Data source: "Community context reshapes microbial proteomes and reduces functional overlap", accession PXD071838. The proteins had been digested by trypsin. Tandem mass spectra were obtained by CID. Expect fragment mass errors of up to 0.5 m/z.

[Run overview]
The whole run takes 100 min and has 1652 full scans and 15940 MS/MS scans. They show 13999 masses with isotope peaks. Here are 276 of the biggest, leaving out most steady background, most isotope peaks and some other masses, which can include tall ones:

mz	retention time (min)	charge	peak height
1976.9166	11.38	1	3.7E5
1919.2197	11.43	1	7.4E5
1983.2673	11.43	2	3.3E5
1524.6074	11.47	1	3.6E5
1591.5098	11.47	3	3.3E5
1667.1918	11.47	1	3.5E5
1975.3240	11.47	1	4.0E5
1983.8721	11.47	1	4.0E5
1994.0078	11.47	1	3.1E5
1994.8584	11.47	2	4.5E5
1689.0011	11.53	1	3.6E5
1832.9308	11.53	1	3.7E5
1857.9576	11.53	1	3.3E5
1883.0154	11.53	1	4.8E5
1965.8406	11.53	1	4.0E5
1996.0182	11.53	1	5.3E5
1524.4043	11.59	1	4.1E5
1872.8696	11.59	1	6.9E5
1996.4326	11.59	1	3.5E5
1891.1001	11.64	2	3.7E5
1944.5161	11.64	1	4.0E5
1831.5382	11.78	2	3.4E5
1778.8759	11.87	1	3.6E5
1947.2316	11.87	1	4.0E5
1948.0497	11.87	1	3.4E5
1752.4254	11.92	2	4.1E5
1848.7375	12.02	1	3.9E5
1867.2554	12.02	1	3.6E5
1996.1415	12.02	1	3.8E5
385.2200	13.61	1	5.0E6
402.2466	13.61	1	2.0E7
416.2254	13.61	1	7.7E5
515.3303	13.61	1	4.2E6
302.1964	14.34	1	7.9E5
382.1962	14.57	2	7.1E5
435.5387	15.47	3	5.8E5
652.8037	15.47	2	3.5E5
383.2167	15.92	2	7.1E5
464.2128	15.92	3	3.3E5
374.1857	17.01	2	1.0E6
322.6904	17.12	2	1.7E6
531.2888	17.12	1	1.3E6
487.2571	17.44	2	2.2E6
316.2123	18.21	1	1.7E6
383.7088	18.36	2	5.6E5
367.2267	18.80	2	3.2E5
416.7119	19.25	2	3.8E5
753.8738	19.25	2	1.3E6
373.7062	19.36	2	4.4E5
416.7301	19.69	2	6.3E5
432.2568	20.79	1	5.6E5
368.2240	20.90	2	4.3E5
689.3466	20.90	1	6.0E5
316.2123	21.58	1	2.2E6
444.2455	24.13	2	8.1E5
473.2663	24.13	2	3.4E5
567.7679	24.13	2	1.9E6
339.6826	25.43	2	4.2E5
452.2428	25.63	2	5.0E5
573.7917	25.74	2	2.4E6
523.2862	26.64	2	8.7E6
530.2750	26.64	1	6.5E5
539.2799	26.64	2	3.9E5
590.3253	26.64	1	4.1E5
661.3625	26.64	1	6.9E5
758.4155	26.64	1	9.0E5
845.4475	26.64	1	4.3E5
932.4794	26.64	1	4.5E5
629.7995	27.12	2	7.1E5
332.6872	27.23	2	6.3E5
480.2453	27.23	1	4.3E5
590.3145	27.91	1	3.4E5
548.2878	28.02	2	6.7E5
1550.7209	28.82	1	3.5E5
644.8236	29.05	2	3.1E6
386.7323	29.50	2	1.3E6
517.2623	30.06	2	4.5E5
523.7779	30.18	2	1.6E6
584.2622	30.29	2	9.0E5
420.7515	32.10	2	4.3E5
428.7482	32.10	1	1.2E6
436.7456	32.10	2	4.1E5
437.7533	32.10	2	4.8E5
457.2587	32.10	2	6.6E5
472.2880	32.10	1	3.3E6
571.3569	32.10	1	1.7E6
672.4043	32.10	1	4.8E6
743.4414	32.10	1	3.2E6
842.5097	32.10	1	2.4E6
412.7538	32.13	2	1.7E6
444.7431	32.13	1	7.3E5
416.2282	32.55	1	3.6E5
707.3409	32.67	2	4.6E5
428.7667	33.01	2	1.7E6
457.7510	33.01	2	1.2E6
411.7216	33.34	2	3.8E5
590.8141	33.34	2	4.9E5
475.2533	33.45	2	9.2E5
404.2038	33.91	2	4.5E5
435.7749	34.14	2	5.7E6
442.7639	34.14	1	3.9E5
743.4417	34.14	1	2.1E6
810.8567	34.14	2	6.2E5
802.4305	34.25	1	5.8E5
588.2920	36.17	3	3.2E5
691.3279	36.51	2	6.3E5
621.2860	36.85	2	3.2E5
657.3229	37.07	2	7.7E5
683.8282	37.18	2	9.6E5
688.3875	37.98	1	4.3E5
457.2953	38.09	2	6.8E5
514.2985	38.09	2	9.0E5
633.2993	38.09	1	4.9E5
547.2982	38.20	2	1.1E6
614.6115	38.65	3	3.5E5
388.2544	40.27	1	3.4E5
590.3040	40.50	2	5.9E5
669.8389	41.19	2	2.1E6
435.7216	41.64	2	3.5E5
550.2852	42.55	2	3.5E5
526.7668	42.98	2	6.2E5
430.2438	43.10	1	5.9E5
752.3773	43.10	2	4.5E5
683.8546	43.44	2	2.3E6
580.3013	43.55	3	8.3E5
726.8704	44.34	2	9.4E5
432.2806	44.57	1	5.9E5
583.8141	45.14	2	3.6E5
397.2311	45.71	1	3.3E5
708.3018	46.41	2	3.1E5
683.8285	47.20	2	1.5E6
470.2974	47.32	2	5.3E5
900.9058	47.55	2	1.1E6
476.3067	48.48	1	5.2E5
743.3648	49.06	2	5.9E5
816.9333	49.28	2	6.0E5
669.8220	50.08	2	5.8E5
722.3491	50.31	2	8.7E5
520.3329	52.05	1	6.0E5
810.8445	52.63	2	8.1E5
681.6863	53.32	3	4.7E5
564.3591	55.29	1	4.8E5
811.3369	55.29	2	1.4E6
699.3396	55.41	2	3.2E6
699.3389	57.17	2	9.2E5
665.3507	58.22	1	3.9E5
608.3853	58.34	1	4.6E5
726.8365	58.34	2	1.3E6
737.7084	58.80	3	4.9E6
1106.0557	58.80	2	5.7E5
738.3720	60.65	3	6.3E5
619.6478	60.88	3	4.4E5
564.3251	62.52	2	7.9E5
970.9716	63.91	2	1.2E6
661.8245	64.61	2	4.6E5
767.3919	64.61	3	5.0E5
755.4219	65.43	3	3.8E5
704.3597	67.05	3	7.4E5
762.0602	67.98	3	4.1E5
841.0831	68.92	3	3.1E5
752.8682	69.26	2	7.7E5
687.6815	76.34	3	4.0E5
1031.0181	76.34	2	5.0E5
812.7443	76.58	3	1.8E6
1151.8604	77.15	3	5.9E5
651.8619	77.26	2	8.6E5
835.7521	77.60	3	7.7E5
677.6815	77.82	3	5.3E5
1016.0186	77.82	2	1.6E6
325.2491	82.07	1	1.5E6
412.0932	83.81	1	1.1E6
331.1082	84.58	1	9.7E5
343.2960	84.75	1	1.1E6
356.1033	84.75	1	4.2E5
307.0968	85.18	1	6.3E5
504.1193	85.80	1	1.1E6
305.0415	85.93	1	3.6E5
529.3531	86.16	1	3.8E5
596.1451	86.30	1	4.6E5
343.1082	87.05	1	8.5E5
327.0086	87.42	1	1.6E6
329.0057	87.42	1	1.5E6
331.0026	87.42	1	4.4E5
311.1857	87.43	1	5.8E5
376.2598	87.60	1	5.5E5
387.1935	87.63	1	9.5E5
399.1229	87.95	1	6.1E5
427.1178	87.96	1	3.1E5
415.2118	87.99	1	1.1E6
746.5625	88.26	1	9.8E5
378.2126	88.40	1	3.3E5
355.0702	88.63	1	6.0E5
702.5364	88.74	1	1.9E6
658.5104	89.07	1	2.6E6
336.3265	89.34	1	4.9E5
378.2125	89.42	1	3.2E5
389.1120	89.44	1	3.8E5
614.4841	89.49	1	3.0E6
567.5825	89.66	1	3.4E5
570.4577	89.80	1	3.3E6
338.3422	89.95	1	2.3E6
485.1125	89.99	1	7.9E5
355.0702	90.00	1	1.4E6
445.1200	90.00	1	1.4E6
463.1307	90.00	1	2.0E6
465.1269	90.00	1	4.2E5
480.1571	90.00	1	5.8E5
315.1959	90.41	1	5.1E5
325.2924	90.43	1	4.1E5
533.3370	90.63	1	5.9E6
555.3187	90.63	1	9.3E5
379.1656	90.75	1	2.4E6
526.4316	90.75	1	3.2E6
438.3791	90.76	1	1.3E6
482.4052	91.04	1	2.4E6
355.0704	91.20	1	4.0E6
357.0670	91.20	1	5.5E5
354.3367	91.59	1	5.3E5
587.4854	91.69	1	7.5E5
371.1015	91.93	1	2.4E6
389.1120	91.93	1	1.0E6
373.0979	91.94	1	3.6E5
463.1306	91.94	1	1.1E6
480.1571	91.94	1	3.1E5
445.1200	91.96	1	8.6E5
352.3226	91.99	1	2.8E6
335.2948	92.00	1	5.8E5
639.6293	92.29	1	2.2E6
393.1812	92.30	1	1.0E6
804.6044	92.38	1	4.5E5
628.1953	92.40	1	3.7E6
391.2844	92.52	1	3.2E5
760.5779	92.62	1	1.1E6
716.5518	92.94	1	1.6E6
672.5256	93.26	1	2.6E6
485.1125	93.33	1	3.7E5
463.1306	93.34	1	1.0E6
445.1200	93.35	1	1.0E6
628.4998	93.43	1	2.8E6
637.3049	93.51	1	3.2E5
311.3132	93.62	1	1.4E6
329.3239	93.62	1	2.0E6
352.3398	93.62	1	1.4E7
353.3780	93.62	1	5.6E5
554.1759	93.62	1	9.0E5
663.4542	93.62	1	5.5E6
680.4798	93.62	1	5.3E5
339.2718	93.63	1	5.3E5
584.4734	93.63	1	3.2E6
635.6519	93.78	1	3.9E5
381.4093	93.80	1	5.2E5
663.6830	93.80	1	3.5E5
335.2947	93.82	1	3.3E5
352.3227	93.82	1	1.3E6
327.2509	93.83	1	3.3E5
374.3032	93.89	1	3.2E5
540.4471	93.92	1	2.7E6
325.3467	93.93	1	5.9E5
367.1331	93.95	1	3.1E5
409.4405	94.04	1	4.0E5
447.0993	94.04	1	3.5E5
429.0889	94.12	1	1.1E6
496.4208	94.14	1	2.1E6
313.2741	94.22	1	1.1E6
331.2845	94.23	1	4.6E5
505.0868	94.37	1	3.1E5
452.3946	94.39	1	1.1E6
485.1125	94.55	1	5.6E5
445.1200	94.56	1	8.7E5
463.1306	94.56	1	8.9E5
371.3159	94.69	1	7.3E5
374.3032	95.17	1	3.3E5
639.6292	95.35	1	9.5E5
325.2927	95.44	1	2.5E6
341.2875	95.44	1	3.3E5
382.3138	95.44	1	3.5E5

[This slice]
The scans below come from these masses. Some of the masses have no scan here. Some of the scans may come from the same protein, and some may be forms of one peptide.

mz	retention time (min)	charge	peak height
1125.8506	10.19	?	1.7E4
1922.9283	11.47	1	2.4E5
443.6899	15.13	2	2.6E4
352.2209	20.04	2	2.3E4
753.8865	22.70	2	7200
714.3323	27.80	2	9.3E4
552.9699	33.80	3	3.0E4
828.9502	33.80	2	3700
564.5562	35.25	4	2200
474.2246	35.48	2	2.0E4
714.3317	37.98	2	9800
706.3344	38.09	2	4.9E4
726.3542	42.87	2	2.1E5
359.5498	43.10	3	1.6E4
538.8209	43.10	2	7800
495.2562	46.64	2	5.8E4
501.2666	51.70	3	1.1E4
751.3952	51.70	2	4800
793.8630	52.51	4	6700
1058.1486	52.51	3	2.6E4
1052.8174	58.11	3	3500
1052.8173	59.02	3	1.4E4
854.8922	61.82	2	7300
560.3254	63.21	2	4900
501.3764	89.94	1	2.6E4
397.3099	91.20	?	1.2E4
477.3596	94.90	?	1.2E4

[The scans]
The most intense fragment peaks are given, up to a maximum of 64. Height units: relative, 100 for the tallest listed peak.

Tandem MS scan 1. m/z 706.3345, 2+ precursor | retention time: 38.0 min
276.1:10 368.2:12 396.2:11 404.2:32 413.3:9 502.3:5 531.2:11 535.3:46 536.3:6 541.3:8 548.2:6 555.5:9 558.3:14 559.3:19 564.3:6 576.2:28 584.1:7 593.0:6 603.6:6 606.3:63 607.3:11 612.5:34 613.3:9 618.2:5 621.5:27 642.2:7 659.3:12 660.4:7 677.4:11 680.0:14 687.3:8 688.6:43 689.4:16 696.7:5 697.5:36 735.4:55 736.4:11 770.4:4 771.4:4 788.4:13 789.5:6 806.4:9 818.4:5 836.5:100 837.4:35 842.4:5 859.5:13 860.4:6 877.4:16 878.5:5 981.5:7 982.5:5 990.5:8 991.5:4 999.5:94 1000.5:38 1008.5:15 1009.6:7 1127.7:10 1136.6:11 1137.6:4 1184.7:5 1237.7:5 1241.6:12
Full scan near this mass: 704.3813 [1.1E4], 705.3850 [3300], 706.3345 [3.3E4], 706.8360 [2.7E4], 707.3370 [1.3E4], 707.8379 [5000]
Interpreted peaks: 276.1: y2, 368.2: y6²⁺, 396.2: b5-NH3, 404.2: y3, 413.3: b5, 535.3: y4, 536.3: y4 isotope, 555.5: y9-H2O²⁺, 558.3: b6-H2O, 559.3: b6-NH3, 564.3: y9²⁺, 576.2: b6, 593.0: y10²⁺, 606.3: y5, 607.3: y5 isotope, 621.5: y11²⁺, 659.3: b7-H2O, 677.4: b7, 697.5: parent-H2O²⁺, 735.4: y6, 736.4: y6 isotope, 788.4: b8-H2O, 806.4: b8, 818.4: y7-H2O, 836.5: y7, 837.4: y7 isotope, 859.5: b9-H2O, 877.4: b9, 878.5: b9 isotope, 981.5: y8-H2O, 990.5: b10-H2O, 999.5: y8, 1000.5: y8 isotope, 1008.5: b10, 1009.6: b10 isotope, 1127.7: y9, 1136.6: b11, 1137.6: b11 isotope, 1184.7: y10, 1237.7: b12, 1241.6: y11
First choice: GLGGQYTEAMQTR
Estimated probability: 99%
Protein: Uncharacterized protein (SAMN02745229_02497, A0A1M5ZNI9, Butyrivibrio fibrisolvens)

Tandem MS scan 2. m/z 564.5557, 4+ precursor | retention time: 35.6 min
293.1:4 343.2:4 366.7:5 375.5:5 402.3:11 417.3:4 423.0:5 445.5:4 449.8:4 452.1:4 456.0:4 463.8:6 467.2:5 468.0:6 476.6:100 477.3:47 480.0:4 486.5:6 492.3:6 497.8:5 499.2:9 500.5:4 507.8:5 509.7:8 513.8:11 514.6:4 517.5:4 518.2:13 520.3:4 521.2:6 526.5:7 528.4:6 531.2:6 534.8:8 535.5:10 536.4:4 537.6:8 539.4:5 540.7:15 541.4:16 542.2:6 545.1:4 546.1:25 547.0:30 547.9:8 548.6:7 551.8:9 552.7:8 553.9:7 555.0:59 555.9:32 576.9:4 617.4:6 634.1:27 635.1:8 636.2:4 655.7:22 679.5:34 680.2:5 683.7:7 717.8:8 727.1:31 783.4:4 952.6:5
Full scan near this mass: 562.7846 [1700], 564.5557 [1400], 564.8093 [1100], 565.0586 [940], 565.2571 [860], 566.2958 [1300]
Interpreted peaks: 343.2: y3, 402.3: b8²⁺, 541.4: y16³⁺, 634.1: y12²⁺, 717.8: y14-H2O²⁺, 727.1: y14²⁺
First choice: APHVTEPASVNTGIKPEPSVPK
Estimated probability: 75%
Protein: Uncharacterized protein (SAMN02745229_02497, A0A1M5ZNI9, Butyrivibrio fibrisolvens), if the peptide is right

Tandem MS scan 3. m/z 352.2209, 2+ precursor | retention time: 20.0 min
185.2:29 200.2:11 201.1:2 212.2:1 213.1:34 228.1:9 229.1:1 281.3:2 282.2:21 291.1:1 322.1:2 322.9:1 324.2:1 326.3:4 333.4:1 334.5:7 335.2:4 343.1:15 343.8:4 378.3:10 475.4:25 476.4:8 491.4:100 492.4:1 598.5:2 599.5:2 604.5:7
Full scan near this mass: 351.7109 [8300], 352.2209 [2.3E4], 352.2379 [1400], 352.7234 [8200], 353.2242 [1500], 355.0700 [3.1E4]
Interpreted peaks: 185.2: a2, 213.1: b2, 326.3: b3, 343.1: parent-H2O²⁺, 378.3: y4, 491.4: y5, 492.4: y5 isotope, 604.5: y6
First choice: VLISSGK
Estimated probability: 95%
Protein: Uncharacterized protein (SAMN02745229_02497, A0A1M5ZNI9, Butyrivibrio fibrisolvens)

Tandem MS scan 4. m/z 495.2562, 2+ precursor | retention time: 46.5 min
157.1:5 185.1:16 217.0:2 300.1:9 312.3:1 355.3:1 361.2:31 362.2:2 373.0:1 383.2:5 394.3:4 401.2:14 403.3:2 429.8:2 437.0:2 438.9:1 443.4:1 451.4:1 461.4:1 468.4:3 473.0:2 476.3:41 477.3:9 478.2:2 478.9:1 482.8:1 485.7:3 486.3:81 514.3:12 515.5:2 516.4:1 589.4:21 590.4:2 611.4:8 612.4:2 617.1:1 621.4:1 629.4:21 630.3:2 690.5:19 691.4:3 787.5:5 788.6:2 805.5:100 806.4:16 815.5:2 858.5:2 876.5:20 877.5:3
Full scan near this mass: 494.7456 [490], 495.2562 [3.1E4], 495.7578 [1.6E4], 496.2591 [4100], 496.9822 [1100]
Interpreted peaks: 185.1: b2, 300.1: b3, 361.2: y2, 362.2: y2 isotope, 383.2: b4-H2O, 394.3: y6-H2O²⁺, 401.2: b4, 429.8: y7-H2O²⁺, 476.3: y3, 477.3: y3 isotope, 486.3: parent-H2O²⁺, 514.3: b5, 515.5: b5 isotope, 589.4: y4, 590.4: y4 isotope, 611.4: b6-H2O, 612.4: b6-H2O isotope, 629.4: b6, 630.3: b6 isotope, 690.5: y5, 691.4: y5 isotope, 805.5: y6, 806.4: y6 isotope, 858.5: y7-H2O, 876.5: y7, 877.5: y7 isotope
First choice: IADTIDWR
Estimated probability: 99%
Protein: Uncharacterized protein (SAMN02745229_02497, A0A1M5ZNI9, Butyrivibrio fibrisolvens)

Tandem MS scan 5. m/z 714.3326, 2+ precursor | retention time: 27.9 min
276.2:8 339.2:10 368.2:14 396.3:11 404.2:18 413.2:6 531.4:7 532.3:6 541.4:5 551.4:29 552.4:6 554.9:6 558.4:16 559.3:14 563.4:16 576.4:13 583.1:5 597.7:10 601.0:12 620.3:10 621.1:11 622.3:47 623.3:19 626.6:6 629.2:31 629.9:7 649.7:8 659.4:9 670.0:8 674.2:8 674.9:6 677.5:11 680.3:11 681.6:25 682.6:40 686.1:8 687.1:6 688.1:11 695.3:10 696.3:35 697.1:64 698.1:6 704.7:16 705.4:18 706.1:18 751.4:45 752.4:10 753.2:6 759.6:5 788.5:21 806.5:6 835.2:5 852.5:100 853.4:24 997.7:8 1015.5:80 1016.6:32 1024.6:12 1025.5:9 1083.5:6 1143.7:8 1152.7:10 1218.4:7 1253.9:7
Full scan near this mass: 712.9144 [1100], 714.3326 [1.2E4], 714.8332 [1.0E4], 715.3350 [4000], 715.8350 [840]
Relative to scan 1, the neutral mass is about 16.00 Da heavier. Recurring here: scan 1's b5, b6, b7, b8, y2 and y3. Moved by the same mass: that scan's b10 to 1024.6, b11 to 1152.7, y4 to 551.4, y5 to 622.3, y6 to 751.4.
Interpreted peaks: 276.2: y2, 396.3: b5-NH3, 404.2: y3, 413.2: b5, 551.4: y4, 552.4: y4 isotope, 558.4: b6-H2O, 563.4: y9-H2O²⁺, 576.4: b6, 601.0: y10²⁺, 620.3: y11-H2O²⁺, 622.3: y5, 623.3: y5 isotope, 629.2: y11²⁺, 659.4: b7-H2O, 677.5: b7, 686.1: y12²⁺, 705.4: parent-H2O²⁺, 751.4: y6, 752.4: y6 isotope, 788.5: b8-H2O, 806.5: b8, 852.5: y7, 853.4: y7 isotope, 1015.5: y8, 1016.6: y8 isotope, 1024.6: b10, 1025.5: b10 isotope, 1143.7: y9, 1152.7: b11
First choice: GLGGQYTEAM(+15.99)QTR
Estimated probability: 99%
Protein: Uncharacterized protein (SAMN02745229_02497, A0A1M5ZNI9, Butyrivibrio fibrisolvens)

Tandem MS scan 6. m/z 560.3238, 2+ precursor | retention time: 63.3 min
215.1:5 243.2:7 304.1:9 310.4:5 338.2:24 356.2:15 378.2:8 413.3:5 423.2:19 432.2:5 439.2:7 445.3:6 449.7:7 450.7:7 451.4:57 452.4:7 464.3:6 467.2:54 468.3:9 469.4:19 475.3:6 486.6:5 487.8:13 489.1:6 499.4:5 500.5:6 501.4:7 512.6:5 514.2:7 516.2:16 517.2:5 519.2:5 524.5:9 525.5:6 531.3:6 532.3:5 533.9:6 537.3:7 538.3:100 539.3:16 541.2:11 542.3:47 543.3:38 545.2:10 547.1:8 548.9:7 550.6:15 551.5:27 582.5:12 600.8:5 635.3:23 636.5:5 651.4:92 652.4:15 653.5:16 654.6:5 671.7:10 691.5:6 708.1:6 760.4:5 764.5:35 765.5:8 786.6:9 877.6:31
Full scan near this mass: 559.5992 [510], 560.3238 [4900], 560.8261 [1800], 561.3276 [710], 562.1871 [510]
Interpreted peaks: 215.1: a2, 243.2: b2, 304.1: y2, 338.2: b3-H2O, 356.2: b3, 451.4: b4-H2O, 452.4: b4-H2O isotope, 467.2: y3, 468.3: y3 isotope, 469.4: b4, 538.3: y4, 539.3: y4 isotope, 551.5: parent-H2O²⁺, 582.5: b5, 651.4: y5, 652.4: y5 isotope, 653.5: b6, 654.6: b6 isotope, 764.5: y6, 765.5: y6 isotope, 877.6: y7
First choice: EILLLAYER
Estimated probability: 99%
Protein: Uncharacterized protein (SAMN02745229_02497, A0A1M5ZNI9, Butyrivibrio fibrisolvens)

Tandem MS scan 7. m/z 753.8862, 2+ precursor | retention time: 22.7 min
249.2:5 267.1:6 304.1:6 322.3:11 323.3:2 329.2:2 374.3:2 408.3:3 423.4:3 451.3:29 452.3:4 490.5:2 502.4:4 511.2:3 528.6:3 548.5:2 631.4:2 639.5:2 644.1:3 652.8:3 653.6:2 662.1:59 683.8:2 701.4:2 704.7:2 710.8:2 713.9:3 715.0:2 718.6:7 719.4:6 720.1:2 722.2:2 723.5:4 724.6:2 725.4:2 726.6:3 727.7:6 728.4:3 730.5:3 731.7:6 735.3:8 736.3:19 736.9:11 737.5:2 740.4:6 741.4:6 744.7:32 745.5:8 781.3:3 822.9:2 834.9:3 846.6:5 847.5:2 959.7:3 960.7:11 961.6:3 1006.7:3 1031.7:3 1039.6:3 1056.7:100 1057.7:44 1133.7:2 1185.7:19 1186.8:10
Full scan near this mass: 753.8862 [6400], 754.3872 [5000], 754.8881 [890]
Interpreted peaks: 322.3: b3, 374.3: y3, 423.4: a4, 451.3: b4, 452.3: b4 isotope, 502.4: y4, 631.4: y5, 662.1: y11²⁺, 718.6: y12²⁺, 730.5: b7-H2O, 741.4: y6-H2O, 744.7: parent-H2O²⁺, 846.6: y7, 847.5: y7 isotope, 959.7: y8, 1039.6: y9-NH3, 1056.7: y9, 1057.7: y9 isotope, 1133.7: b10, 1185.7: y10, 1186.8: y10 isotope
First choice: ALHEPLSQEQQAR
Estimated probability: 99%
Protein: Uncharacterized protein (SAMN02745229_02497, A0A1M5ZNI9, Butyrivibrio fibrisolvens)

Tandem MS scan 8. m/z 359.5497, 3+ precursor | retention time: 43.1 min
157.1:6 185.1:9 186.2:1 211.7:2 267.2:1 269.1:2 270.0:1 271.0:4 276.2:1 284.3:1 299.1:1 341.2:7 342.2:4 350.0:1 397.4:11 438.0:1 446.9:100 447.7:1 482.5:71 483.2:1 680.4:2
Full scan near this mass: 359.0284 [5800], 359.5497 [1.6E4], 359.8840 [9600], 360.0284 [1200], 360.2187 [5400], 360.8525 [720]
Interpreted peaks: 157.1: a2, 185.1: b2, 341.2: y5²⁺, 397.4: b4 or y6²⁺, 446.9: y7²⁺, 482.5: y8²⁺, 680.4: y5
First choice: IAVLEEFKK
Estimated probability: 99%
Protein: Uncharacterized protein (SAMN02745229_02497, A0A1M5ZNI9, Butyrivibrio fibrisolvens)

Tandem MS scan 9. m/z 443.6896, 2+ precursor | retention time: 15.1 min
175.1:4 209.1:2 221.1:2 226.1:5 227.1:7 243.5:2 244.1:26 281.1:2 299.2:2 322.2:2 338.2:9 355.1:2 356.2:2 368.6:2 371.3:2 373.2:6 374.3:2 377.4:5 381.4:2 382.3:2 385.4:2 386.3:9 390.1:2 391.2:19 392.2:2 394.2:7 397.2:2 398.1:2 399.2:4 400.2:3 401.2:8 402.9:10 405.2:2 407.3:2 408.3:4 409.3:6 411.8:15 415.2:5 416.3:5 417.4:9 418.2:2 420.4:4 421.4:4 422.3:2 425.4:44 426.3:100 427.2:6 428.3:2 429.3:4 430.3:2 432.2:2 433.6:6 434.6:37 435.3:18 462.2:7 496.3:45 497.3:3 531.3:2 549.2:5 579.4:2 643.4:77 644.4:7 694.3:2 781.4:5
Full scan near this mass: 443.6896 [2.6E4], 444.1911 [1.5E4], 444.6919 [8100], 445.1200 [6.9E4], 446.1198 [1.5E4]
Interpreted peaks: 175.1: y1, 226.1: b2-H2O, 227.1: b2-NH3, 244.1: b2, 322.2: y5²⁺, 338.2: y2, 373.2: b3-H2O, 386.3: y6²⁺, 391.2: b3, 392.2: b3 isotope, 407.3: y3-H2O, 408.3: y3-NH3, 425.4: y3, 434.6: parent-H2O²⁺, 462.2: b4, 496.3: y4, 497.3: y4 isotope, 531.3: b5-H2O, 549.2: b5, 643.4: y5, 644.4: y5 isotope, 694.3: b6-H2O
First choice: DQM(+15.99)ASYR
Estimated probability: 99%
Protein: Uncharacterized protein (SAMN02745229_02497, A0A1M5ZNI9, Butyrivibrio fibrisolvens)

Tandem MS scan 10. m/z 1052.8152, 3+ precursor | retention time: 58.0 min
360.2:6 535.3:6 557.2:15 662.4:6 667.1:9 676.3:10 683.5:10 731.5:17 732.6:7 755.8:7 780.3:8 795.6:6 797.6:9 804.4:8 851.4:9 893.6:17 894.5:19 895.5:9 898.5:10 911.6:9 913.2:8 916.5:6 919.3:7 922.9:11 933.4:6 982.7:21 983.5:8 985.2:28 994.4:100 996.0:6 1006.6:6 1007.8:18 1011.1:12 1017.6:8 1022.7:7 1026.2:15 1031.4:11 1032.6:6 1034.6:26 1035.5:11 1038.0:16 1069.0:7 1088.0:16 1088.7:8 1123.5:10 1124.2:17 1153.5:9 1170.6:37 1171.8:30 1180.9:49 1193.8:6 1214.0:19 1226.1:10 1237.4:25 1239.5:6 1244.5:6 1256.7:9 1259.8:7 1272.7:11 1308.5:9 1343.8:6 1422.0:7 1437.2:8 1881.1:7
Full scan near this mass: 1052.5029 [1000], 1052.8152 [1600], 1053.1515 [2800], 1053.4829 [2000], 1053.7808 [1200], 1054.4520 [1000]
Interpreted peaks: 557.2: y5, 731.5: y7, 732.6: y7 isotope, 797.6: b8, 894.5: y8, 895.5: y8 isotope, 911.6: b9, 982.7: b10, 983.5: b10 isotope, 985.2: y17-H2O²⁺, 994.4: y17²⁺, 1022.7: b11-NH3, 1088.0: y19²⁺, 1170.6: b12, 1171.8: b12 isotope, 1180.9: y21²⁺, 1214.0: b22²⁺, 1237.4: y22²⁺, 1256.7: y11, 1272.7: y23²⁺, 1308.5: y24²⁺
First choice: NAVEQAALNAGMPTQQEM(+15.99)QAYYSSPVDAR
Estimated probability: 90%
Protein: Uncharacterized protein (SAMN02745229_02497, A0A1M5ZNI9, Butyrivibrio fibrisolvens)

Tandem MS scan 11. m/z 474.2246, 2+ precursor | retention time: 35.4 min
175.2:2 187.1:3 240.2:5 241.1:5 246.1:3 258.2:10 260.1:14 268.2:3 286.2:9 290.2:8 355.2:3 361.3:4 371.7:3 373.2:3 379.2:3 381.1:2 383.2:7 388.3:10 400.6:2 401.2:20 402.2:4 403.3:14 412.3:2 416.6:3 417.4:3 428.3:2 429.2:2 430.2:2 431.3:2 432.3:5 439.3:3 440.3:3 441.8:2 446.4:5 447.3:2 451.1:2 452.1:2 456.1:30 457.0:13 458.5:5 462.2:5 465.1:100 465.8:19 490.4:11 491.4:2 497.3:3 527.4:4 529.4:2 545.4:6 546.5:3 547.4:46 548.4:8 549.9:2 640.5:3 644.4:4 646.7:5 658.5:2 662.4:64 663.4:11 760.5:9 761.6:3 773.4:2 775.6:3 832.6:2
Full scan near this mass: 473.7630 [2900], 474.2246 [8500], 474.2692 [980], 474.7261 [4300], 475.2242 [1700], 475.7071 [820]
Interpreted peaks: 175.2: y1, 258.2: a3, 268.2: b3-H2O, 286.2: b3, 290.2: y2, 373.2: a4, 383.2: b4-H2O, 388.3: y7²⁺, 401.2: b4, 402.2: b4 isotope, 403.3: y3, 430.2: a5, 440.3: b5-H2O, 465.1: parent-H2O²⁺, 490.4: y4, 491.4: y4 isotope, 527.4: b6-H2O, 529.4: y5-H2O, 545.4: b6, 546.5: b6 isotope, 547.4: y5, 548.4: y5 isotope, 640.5: b7-H2O, 644.4: y6-H2O, 658.5: b7, 662.4: y6, 663.4: y6 isotope, 773.4: b8, 775.6: y7, 832.6: y8
First choice: N(+0.98)GLDGSIDR
Estimated probability: 99%
Protein: Uncharacterized protein (SAMN02745229_02497, A0A1M5ZNI9, Butyrivibrio fibrisolvens)

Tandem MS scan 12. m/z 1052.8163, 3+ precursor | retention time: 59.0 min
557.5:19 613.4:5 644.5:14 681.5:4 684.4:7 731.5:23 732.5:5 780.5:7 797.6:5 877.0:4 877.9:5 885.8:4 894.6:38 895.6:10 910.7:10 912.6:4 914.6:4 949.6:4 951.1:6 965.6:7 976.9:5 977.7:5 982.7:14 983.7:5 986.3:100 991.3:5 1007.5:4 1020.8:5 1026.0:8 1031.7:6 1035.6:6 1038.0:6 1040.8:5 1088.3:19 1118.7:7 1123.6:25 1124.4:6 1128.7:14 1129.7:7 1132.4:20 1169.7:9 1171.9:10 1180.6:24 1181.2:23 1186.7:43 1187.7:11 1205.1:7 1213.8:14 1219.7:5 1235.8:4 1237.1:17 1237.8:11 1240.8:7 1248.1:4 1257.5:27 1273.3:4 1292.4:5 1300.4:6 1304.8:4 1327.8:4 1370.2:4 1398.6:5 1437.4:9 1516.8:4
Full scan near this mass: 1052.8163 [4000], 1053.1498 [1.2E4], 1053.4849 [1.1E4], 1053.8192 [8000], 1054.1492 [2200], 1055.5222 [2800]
Same precursor as scan 10. A modification may sit on another residue here, which would move the fragments between the two sites. Recurring here: that scan's b10, b22²⁺, y5, y7, y8, y19²⁺, y21²⁺ and y22²⁺.
Interpreted peaks: 557.5: y5, 613.4: b6, 644.5: y6, 731.5: y7, 732.5: y7 isotope, 780.5: b8-NH3, 797.6: b8, 894.6: y8, 895.6: y8 isotope, 951.1: b18²⁺, 965.6: b10-NH3, 982.7: b10, 983.7: b10 isotope, 986.3: y17²⁺, 1088.3: y19²⁺, 1123.6: y20²⁺, 1128.7: y10, 1129.7: y10 isotope, 1132.4: b21²⁺, 1169.7: b12-NH3, 1171.9: y21-H2O²⁺, 1180.6: y21²⁺, 1186.7: b12, 1187.7: b12 isotope, 1213.8: b22²⁺, 1237.1: y22²⁺, 1257.5: b23²⁺, 1516.8: y13
First choice: NAVEQAALNAGM(+15.99)PTQQEMQAYYSSPVDAR
Estimated probability: 90%
Protein: Uncharacterized protein (SAMN02745229_02497, A0A1M5ZNI9, Butyrivibrio fibrisolvens)

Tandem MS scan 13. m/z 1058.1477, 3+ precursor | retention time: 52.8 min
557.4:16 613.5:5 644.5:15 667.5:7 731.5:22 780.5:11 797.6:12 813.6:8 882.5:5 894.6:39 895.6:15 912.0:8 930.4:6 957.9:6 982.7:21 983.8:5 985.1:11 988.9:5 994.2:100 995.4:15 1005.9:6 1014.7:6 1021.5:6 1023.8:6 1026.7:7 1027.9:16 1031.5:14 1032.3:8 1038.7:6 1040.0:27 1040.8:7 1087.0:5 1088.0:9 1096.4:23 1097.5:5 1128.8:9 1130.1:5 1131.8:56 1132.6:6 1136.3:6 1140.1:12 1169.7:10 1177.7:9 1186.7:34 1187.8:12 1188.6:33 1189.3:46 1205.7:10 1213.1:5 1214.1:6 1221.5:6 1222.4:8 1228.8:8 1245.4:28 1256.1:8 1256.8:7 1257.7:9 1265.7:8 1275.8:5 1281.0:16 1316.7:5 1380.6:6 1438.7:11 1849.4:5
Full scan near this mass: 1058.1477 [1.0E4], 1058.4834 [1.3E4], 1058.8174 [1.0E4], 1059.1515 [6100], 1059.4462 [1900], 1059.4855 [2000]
Against scan 12, the neutral mass is about 15.99 Da heavier. Shared peaks include that scan's b8, b10, b12, y5, y6, y7, y8 and y10. Shifted by that mass, divided by the ion's charge: scan 12's b21²⁺ to 1140.1, y17²⁺ to 994.2, y19²⁺ to 1096.4, y20²⁺ to 1131.8, y21²⁺ to 1188.6.
Interpreted peaks: 557.4: y5, 613.5: b6, 644.5: y6, 667.5: b7-NH3, 731.5: y7, 780.5: b8-NH3, 797.6: b8, 894.6: y8, 895.6: y8 isotope, 982.7: b10, 983.8: b10 isotope, 985.1: y17-H2O²⁺, 994.2: y17²⁺, 1021.5: b11-H2O, 1096.4: y19²⁺, 1128.8: y10, 1131.8: y20²⁺, 1140.1: b21²⁺, 1169.7: b12-NH3, 1186.7: b12, 1187.8: b12 isotope, 1188.6: y21²⁺, 1245.4: y22²⁺, 1256.1: b23-H2O²⁺, 1256.8: y11, 1281.0: y23²⁺
First choice: NAVEQAALNAGM(+15.99)PTQQEM(+15.99)QAYYSSPVDAR
Estimated probability: 99%
Protein: Uncharacterized protein (SAMN02745229_02497, A0A1M5ZNI9, Butyrivibrio fibrisolvens)

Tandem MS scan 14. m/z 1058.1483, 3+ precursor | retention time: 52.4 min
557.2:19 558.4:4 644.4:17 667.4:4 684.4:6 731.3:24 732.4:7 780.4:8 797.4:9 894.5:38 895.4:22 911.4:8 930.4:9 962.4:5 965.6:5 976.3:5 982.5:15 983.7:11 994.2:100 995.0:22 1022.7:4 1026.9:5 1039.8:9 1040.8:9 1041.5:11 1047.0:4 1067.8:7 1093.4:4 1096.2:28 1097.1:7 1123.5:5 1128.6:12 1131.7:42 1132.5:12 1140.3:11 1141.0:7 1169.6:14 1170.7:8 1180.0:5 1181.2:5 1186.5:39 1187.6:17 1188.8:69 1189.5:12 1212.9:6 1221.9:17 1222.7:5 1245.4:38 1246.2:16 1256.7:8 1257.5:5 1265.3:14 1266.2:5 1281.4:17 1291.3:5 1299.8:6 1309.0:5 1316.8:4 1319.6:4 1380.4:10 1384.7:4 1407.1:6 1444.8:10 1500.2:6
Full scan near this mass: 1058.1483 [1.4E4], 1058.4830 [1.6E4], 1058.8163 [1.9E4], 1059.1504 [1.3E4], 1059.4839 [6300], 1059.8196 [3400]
Same precursor as scan 13 and at about the same time. Shared peaks include that scan's y8, y10, y11, y17²⁺, y19²⁺, y20²⁺, y21²⁺ and y22²⁺.
Interpreted peaks: 557.2: y5, 558.4: y5 isotope, 644.4: y6, 667.4: b7-NH3, 684.4: b7, 731.3: y7, 732.4: y7 isotope, 780.4: b8-NH3, 797.4: b8, 894.5: y8, 895.4: y8 isotope, 911.4: b9, 982.5: b10, 983.7: b10 isotope, 994.2: y17²⁺, 1067.8: y18²⁺, 1096.2: y19²⁺, 1128.6: y10, 1131.7: y20²⁺, 1140.3: b21²⁺, 1169.6: b12-NH3, 1170.7: b12-NH3 isotope, 1186.5: b12, 1187.6: b12 isotope, 1188.8: y21²⁺, 1221.9: b22²⁺, 1245.4: y22²⁺, 1256.7: y11, 1265.3: b23²⁺, 1299.8: b24-H2O²⁺, 1380.4: y25²⁺, 1384.7: b14, 1444.8: y26²⁺
First choice: NAVEQAALNAGM(+15.99)PTQQEM(+15.99)QAYYSSPVDAR
Estimated probability: 99%
Protein: Uncharacterized protein (SAMN02745229_02497, A0A1M5ZNI9, Butyrivibrio fibrisolvens)

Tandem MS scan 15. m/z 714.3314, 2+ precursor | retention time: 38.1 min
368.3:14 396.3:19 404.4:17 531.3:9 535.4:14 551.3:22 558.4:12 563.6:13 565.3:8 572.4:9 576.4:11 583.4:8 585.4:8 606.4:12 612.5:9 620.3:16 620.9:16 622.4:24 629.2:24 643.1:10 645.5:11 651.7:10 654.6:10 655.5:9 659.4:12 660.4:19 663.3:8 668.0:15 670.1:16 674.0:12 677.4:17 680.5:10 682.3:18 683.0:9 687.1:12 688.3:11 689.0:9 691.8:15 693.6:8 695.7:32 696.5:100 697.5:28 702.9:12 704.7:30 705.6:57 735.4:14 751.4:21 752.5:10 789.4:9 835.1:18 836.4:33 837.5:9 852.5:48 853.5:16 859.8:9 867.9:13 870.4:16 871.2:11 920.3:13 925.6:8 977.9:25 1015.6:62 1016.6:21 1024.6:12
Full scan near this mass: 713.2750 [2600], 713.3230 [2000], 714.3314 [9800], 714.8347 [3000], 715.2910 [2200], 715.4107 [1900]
The same precursor as scan 5, but 10 min later. The peaks in common include scan 5's b7, b10, y3, y4, y5, y6, y7 and y8.
Interpreted peaks: 396.3: b5-NH3, 404.4: y3, 551.3: y4, 572.4: y9²⁺, 576.4: b6, 622.4: y5, 659.4: b7-H2O, 660.4: b7-NH3, 677.4: b7, 705.6: parent-H2O²⁺, 751.4: y6, 752.5: y6 isotope, 789.4: b8-NH3, 852.5: y7, 853.5: y7 isotope, 1015.6: y8, 1016.6: y8 isotope, 1024.6: b10
First choice: GLGGQYTEAM(+15.99)QTR
Estimated probability: 99%
Protein: Uncharacterized protein (SAMN02745229_02497, A0A1M5ZNI9, Butyrivibrio fibrisolvens)

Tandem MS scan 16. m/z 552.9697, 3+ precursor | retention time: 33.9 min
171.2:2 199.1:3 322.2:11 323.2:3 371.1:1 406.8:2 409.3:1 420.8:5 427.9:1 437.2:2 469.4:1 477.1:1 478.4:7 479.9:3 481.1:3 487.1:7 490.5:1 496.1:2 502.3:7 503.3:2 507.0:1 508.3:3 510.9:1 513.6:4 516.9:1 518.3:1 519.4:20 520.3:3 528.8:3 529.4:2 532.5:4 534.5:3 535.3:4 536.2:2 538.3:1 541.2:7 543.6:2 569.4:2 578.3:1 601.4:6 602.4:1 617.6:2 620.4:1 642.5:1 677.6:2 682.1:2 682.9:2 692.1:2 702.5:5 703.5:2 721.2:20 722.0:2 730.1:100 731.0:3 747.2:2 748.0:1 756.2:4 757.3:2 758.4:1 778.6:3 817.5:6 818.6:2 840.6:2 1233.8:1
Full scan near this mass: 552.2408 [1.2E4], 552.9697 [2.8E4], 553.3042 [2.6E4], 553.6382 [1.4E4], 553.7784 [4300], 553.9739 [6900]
Interpreted peaks: 171.2: a2, 199.1: b2, 420.8: b8²⁺, 478.4: b9²⁺, 502.3: y4, 519.4: y9²⁺, 528.8: b10²⁺, 601.4: y5, 617.6: y11²⁺, 702.5: y6, 703.5: y6 isotope, 721.2: y13-H2O²⁺, 730.1: y13²⁺, 756.2: b14²⁺, 778.6: y14²⁺, 817.5: y7, 818.6: y7 isotope
First choice: TPPKPVGYDTVNLQK
Estimated probability: 99%
Protein: Uncharacterized protein (SAMN02745229_02497, A0A1M5ZNI9, Butyrivibrio fibrisolvens)

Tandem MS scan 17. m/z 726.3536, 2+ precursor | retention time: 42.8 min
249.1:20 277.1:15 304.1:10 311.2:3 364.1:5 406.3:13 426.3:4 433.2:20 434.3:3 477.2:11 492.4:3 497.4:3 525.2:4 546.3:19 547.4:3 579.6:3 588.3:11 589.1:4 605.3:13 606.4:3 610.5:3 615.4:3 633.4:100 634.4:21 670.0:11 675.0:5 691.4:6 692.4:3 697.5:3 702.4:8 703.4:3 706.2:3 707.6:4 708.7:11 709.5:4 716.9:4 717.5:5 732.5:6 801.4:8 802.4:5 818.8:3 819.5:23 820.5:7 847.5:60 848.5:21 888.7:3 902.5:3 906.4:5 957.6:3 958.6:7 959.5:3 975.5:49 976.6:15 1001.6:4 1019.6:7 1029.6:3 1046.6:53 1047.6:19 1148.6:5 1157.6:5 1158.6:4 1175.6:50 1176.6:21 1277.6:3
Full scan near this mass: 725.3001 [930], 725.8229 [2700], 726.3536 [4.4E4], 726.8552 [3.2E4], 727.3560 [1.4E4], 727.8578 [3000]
Interpreted peaks: 249.1: a2, 277.1: b2, 304.1: y2, 406.3: b3, 433.2: y3, 434.3: y3 isotope, 477.2: b4, 546.3: y4, 547.4: y4 isotope, 588.3: b5-NH3, 605.3: b5, 606.4: b5 isotope, 615.4: y5-H2O, 633.4: y5, 634.4: y5 isotope, 670.0: y11²⁺, 702.4: b6-H2O, 717.5: parent-H2O²⁺, 732.5: y6, 801.4: b7-H2O, 819.5: b7, 820.5: b7 isotope, 847.5: y7, 848.5: y7 isotope, 906.4: b8, 957.6: y8-H2O, 958.6: y8-NH3, 959.5: y8-NH3 isotope, 975.5: y8, 976.6: y8 isotope, 1001.6: b9-H2O, 1019.6: b9, 1029.6: y9-NH3, 1046.6: y9, 1047.6: y9 isotope, 1148.6: b10, 1157.6: y10-H2O, 1175.6: y10, 1176.6: y10 isotope, 1277.6: b11
First choice: LYEAQDVSLEER
Estimated probability: 99%
Protein: Uncharacterized protein (SAMN02745229_02497, A0A1M5ZNI9, Butyrivibrio fibrisolvens)

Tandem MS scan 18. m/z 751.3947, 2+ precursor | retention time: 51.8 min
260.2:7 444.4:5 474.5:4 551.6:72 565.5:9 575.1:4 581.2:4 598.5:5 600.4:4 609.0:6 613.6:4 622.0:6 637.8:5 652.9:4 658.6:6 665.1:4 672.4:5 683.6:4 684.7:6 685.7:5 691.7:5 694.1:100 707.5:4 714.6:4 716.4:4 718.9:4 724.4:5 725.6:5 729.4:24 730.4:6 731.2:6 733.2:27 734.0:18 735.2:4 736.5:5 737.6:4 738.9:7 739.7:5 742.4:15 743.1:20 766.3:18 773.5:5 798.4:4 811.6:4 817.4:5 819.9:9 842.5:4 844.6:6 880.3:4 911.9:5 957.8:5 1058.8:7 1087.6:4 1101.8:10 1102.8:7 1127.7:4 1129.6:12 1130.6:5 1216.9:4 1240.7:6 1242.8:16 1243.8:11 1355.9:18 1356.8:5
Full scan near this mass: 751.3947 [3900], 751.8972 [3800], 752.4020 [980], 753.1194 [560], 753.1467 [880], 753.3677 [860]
Relative to scan 11, the neutral mass is about 554.34 Da heavier. The peaks in common include that scan's b7 and b8. Moved by the same mass: that scan's y1 to 729.4 (y6 here), y2 to 844.6 (y7 here), y3 to 957.8 (y8 here), y5 to 1101.8 (y10 here), y6 to 1216.9 (y11 here).
Interpreted peaks: 260.2: y2, 444.4: y4, 551.6: y10²⁺, 565.5: b11²⁺, 609.0: y11²⁺, 658.6: b7, 694.1: y13²⁺, 729.4: y6, 730.4: y6 isotope, 742.4: parent-H2O²⁺, 773.5: b8, 844.6: y7, 957.8: y8, 1058.8: b10, 1101.8: y10, 1102.8: y10 isotope, 1129.6: b11, 1130.6: b11 isotope, 1216.9: y11, 1242.8: b12, 1243.8: b12 isotope, 1355.9: b13, 1356.8: b13 isotope
First choice: N(+0.98)GLDGSIDREAILK
Estimated probability: 98%
Protein: Uncharacterized protein (SAMN02745229_02497, A0A1M5ZNI9, Butyrivibrio fibrisolvens)

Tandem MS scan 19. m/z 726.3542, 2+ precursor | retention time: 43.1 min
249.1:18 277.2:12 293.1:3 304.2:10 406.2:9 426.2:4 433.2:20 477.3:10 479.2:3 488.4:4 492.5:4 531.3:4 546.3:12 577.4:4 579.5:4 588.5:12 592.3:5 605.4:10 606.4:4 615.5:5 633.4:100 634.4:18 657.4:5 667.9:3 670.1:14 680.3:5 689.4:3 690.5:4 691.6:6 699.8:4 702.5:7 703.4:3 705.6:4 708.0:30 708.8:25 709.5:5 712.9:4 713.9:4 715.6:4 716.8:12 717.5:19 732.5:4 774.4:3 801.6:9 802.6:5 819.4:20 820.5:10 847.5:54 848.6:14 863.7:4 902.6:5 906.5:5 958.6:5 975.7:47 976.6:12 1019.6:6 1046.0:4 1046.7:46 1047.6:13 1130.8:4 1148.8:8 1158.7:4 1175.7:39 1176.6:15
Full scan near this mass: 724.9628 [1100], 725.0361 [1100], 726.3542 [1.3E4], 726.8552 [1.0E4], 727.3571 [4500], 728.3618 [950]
The same precursor as scan 17 and at about the same time. The peaks in common include scan 17's y4, y5, y6, y7, y8, y9, y10 and y11²⁺.
Interpreted peaks: 249.1: a2, 277.2: b2, 304.2: y2, 406.2: b3, 433.2: y3, 477.3: b4, 488.4: y8²⁺, 546.3: y4, 577.4: a5, 588.5: y10²⁺, 605.4: b5, 606.4: b5 isotope, 633.4: y5, 634.4: y5 isotope, 670.1: y11²⁺, 702.5: b6-H2O, 717.5: parent-H2O²⁺, 732.5: y6, 819.4: b7, 820.5: b7 isotope, 847.5: y7, 848.6: y7 isotope, 906.5: b8, 975.7: y8, 976.6: y8 isotope, 1019.6: b9, 1046.7: y9, 1047.6: y9 isotope, 1158.7: y10-NH3, 1175.7: y10, 1176.6: y10 isotope
First choice: LYEAQDVSLEER
Estimated probability: 99%
Protein: Uncharacterized protein (SAMN02745229_02497, A0A1M5ZNI9, Butyrivibrio fibrisolvens)

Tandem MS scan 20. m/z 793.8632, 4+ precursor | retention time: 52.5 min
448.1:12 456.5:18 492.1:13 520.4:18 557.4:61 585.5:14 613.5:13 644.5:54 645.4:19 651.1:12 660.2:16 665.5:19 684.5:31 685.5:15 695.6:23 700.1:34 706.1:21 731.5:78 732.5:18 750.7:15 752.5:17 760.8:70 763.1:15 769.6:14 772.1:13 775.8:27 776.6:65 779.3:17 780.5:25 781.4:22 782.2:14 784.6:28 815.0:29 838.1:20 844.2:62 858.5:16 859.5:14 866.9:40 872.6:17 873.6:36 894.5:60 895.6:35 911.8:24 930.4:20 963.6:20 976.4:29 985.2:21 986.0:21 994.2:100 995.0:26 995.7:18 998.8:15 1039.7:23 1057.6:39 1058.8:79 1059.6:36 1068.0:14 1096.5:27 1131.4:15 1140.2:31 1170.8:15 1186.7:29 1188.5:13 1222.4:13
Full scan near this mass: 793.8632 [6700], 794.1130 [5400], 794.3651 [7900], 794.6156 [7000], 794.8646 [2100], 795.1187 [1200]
Same neutral mass as scan 14, in a different charge state and at about the same time. Recurring here: that scan's b7, b12, b21²⁺, y5, y6, y7, y8 and y17²⁺.
Interpreted peaks: 557.4: y5, 613.5: b6, 644.5: y6, 645.4: y6 isotope, 684.5: b7, 685.5: b7 isotope, 731.5: y7, 732.5: y7 isotope, 769.6: a8, 780.5: b8-NH3, 894.5: y8, 895.6: y8 isotope, 994.2: y17²⁺, 1039.7: b11 or y9-H2O, 1057.6: y9, 1058.8: b20²⁺, 1140.2: b21²⁺, 1186.7: b12
First choice: NAVEQAALNAGM(+15.99)PTQQEM(+15.99)QAYYSSPVDAR
Estimated probability: 90%
Protein: Uncharacterized protein (SAMN02745229_02497, A0A1M5ZNI9, Butyrivibrio fibrisolvens)

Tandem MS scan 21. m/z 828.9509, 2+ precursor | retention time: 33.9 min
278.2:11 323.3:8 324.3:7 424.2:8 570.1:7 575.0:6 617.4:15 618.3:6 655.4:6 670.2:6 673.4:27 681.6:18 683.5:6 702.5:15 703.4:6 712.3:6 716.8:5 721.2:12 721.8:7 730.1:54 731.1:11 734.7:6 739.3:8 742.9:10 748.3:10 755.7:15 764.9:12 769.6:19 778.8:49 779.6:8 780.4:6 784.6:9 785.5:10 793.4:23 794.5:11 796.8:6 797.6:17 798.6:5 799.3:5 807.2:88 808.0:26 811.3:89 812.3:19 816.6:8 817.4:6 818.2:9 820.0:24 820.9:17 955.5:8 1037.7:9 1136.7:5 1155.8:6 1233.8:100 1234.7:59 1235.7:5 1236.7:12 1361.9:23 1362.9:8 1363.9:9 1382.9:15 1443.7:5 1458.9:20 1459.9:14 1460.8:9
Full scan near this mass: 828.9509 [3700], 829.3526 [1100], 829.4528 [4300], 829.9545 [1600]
The same neutral mass as scan 16, at another charge and at about the same time. The peaks in common include scan 16's y6, y11²⁺, y13²⁺ and y14²⁺.
Interpreted peaks: 278.2: b3-H2O, 617.4: y11²⁺, 681.6: y12²⁺, 702.5: y6, 703.4: y6 isotope, 721.2: y13-H2O²⁺, 730.1: y13²⁺, 769.6: y14-H2O²⁺, 778.8: y14²⁺, 820.0: parent-H2O²⁺, 1037.7: y9, 1136.7: y10, 1155.8: b11, 1233.8: y11, 1234.7: y11 isotope, 1361.9: y12, 1362.9: y12 isotope, 1382.9: b13, 1458.9: y13, 1459.9: y13 isotope
First choice: TPPKPVGYDTVNLQK
Estimated probability: 99%
Protein: Uncharacterized protein (SAMN02745229_02497, A0A1M5ZNI9, Butyrivibrio fibrisolvens)

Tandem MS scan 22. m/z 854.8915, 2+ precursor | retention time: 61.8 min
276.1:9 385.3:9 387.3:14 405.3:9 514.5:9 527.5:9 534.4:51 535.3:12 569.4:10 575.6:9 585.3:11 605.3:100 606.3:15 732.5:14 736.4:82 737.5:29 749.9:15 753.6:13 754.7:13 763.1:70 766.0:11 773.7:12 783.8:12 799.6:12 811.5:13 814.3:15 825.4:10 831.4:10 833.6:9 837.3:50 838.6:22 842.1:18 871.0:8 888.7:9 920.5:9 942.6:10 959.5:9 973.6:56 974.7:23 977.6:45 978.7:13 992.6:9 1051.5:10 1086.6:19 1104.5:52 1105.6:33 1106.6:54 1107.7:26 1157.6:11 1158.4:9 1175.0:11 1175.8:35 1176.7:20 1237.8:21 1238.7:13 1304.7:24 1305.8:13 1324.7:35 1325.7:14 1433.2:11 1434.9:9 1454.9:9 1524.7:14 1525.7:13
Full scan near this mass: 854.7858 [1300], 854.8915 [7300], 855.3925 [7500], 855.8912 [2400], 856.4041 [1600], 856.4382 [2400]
Interpreted peaks: 276.1: y2, 385.3: b4, 387.3: y3-H2O, 405.3: y3, 534.4: y4, 535.3: y4 isotope, 605.3: y5, 606.3: y5 isotope, 732.5: b7, 736.4: y6, 737.5: y6 isotope, 763.1: y13²⁺, 973.6: b9, 974.7: b9 isotope, 977.6: y8, 978.7: y8 isotope, 1086.6: b10-H2O, 1104.5: b10, 1105.6: b10 isotope, 1106.6: y9, 1107.7: y9 isotope, 1157.6: b11-H2O, 1158.4: b11-H2O isotope, 1175.8: b11, 1176.7: b11 isotope, 1237.8: y10, 1238.7: y10 isotope, 1304.7: b12, 1305.8: b12 isotope, 1324.7: y11, 1325.7: y11 isotope, 1524.7: y13, 1525.7: y13 isotope
First choice: AIAESMEQIMAEEEK
Estimated probability: 99%
Protein: Uncharacterized protein (SAMN02745229_02497, A0A1M5ZNI9, Butyrivibrio fibrisolvens)

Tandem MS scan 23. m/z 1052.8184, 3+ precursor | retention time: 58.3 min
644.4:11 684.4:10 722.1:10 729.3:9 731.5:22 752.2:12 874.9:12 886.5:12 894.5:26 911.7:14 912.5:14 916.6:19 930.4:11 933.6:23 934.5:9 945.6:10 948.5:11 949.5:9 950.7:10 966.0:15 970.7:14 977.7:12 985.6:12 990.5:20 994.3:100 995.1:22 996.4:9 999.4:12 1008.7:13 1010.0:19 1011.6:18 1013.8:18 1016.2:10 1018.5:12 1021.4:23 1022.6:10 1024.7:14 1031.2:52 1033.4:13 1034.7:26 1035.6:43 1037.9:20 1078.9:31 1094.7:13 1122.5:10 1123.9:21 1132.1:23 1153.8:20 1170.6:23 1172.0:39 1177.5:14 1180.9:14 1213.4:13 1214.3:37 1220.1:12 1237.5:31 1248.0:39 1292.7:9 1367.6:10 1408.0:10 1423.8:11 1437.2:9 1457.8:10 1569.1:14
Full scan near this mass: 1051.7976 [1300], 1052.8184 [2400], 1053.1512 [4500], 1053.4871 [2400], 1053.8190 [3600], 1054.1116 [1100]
The same precursor as scan 12. A modification may sit on another residue here, which would move the fragments between the two sites. Recurring here: scan 12's b21²⁺, y6, y7, y8, y20²⁺, y21²⁺ and y22²⁺.
Interpreted peaks: 644.4: y6, 684.4: b7, 731.5: y7, 894.5: y8, 945.6: y16²⁺, 994.3: y17²⁺, 1123.9: y20²⁺, 1132.1: b21²⁺, 1170.6: b12, 1180.9: y21²⁺, 1237.5: y22²⁺, 1248.0: b23-H2O²⁺
First choice: NAVEQAALNAGMPTQQEM(+15.99)QAYYSSPVDAR
Estimated probability: 85%
Protein: Uncharacterized protein (SAMN02745229_02497, A0A1M5ZNI9, Butyrivibrio fibrisolvens)

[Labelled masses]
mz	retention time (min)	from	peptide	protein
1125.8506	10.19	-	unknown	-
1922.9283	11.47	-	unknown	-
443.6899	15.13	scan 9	DQM(+15.99)ASYR	Uncharacterized protein (A0A1M5ZNI9)
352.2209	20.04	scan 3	VLISSGK	Uncharacterized protein (A0A1M5ZNI9)
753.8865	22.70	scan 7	ALHEPLSQEQQAR	Uncharacterized protein (A0A1M5ZNI9)
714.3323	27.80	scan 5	GLGGQYTEAM(+15.99)QTR	Uncharacterized protein (A0A1M5ZNI9)
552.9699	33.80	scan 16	TPPKPVGYDTVNLQK	Uncharacterized protein (A0A1M5ZNI9)
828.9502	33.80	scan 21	TPPKPVGYDTVNLQK	Uncharacterized protein (A0A1M5ZNI9)
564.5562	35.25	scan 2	APHVTEPASVNTGIKPEPSVPK (uncertain)	Uncharacterized protein (A0A1M5ZNI9), if the peptide is right
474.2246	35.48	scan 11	N(+0.98)GLDGSIDR	Uncharacterized protein (A0A1M5ZNI9)
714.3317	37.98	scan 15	GLGGQYTEAM(+15.99)QTR	Uncharacterized protein (A0A1M5ZNI9)
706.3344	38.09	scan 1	GLGGQYTEAMQTR	Uncharacterized protein (A0A1M5ZNI9)
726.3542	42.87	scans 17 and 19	LYEAQDVSLEER	Uncharacterized protein (A0A1M5ZNI9)
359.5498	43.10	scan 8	IAVLEEFKK	Uncharacterized protein (A0A1M5ZNI9)
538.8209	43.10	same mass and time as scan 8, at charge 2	IAVLEEFKK	Uncharacterized protein (A0A1M5ZNI9)
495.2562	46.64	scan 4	IADTIDWR	Uncharacterized protein (A0A1M5ZNI9)
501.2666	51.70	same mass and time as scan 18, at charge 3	N(+0.98)GLDGSIDREAILK	Uncharacterized protein (A0A1M5ZNI9)
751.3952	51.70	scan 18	N(+0.98)GLDGSIDREAILK	Uncharacterized protein (A0A1M5ZNI9)
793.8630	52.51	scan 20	NAVEQAALNAGM(+15.99)PTQQEM(+15.99)QAYYSSPVDAR	Uncharacterized protein (A0A1M5ZNI9)
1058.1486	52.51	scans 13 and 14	NAVEQAALNAGM(+15.99)PTQQEM(+15.99)QAYYSSPVDAR	Uncharacterized protein (A0A1M5ZNI9)
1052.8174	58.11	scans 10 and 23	NAVEQAALNAGMPTQQEM(+15.99)QAYYSSPVDAR	Uncharacterized protein (A0A1M5ZNI9)
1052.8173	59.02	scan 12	NAVEQAALNAGM(+15.99)PTQQEMQAYYSSPVDAR	Uncharacterized protein (A0A1M5ZNI9)
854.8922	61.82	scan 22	AIAESMEQIMAEEEK	Uncharacterized protein (A0A1M5ZNI9)
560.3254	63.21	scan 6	EILLLAYER	Uncharacterized protein (A0A1M5ZNI9)
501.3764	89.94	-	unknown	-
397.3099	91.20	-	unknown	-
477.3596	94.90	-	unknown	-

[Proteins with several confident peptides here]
- Scans 1, 3, 4, 5, 6, 7, 8, 9, 10, 11, 12, 13, 14, 15, 16, 17, 18, 19, 20, 21, 22 and 23: 13 peptides of Uncharacterized protein (SAMN02745229_02497, A0A1M5ZNI9, Butyrivibrio fibrisolvens). These scans cover residues 15-21, 28-35, 61-69, 117-137, 186-198, 204-217, 245-273, 390-409 and 433-462 of its 1225 residues. Scan 2 may belong here too.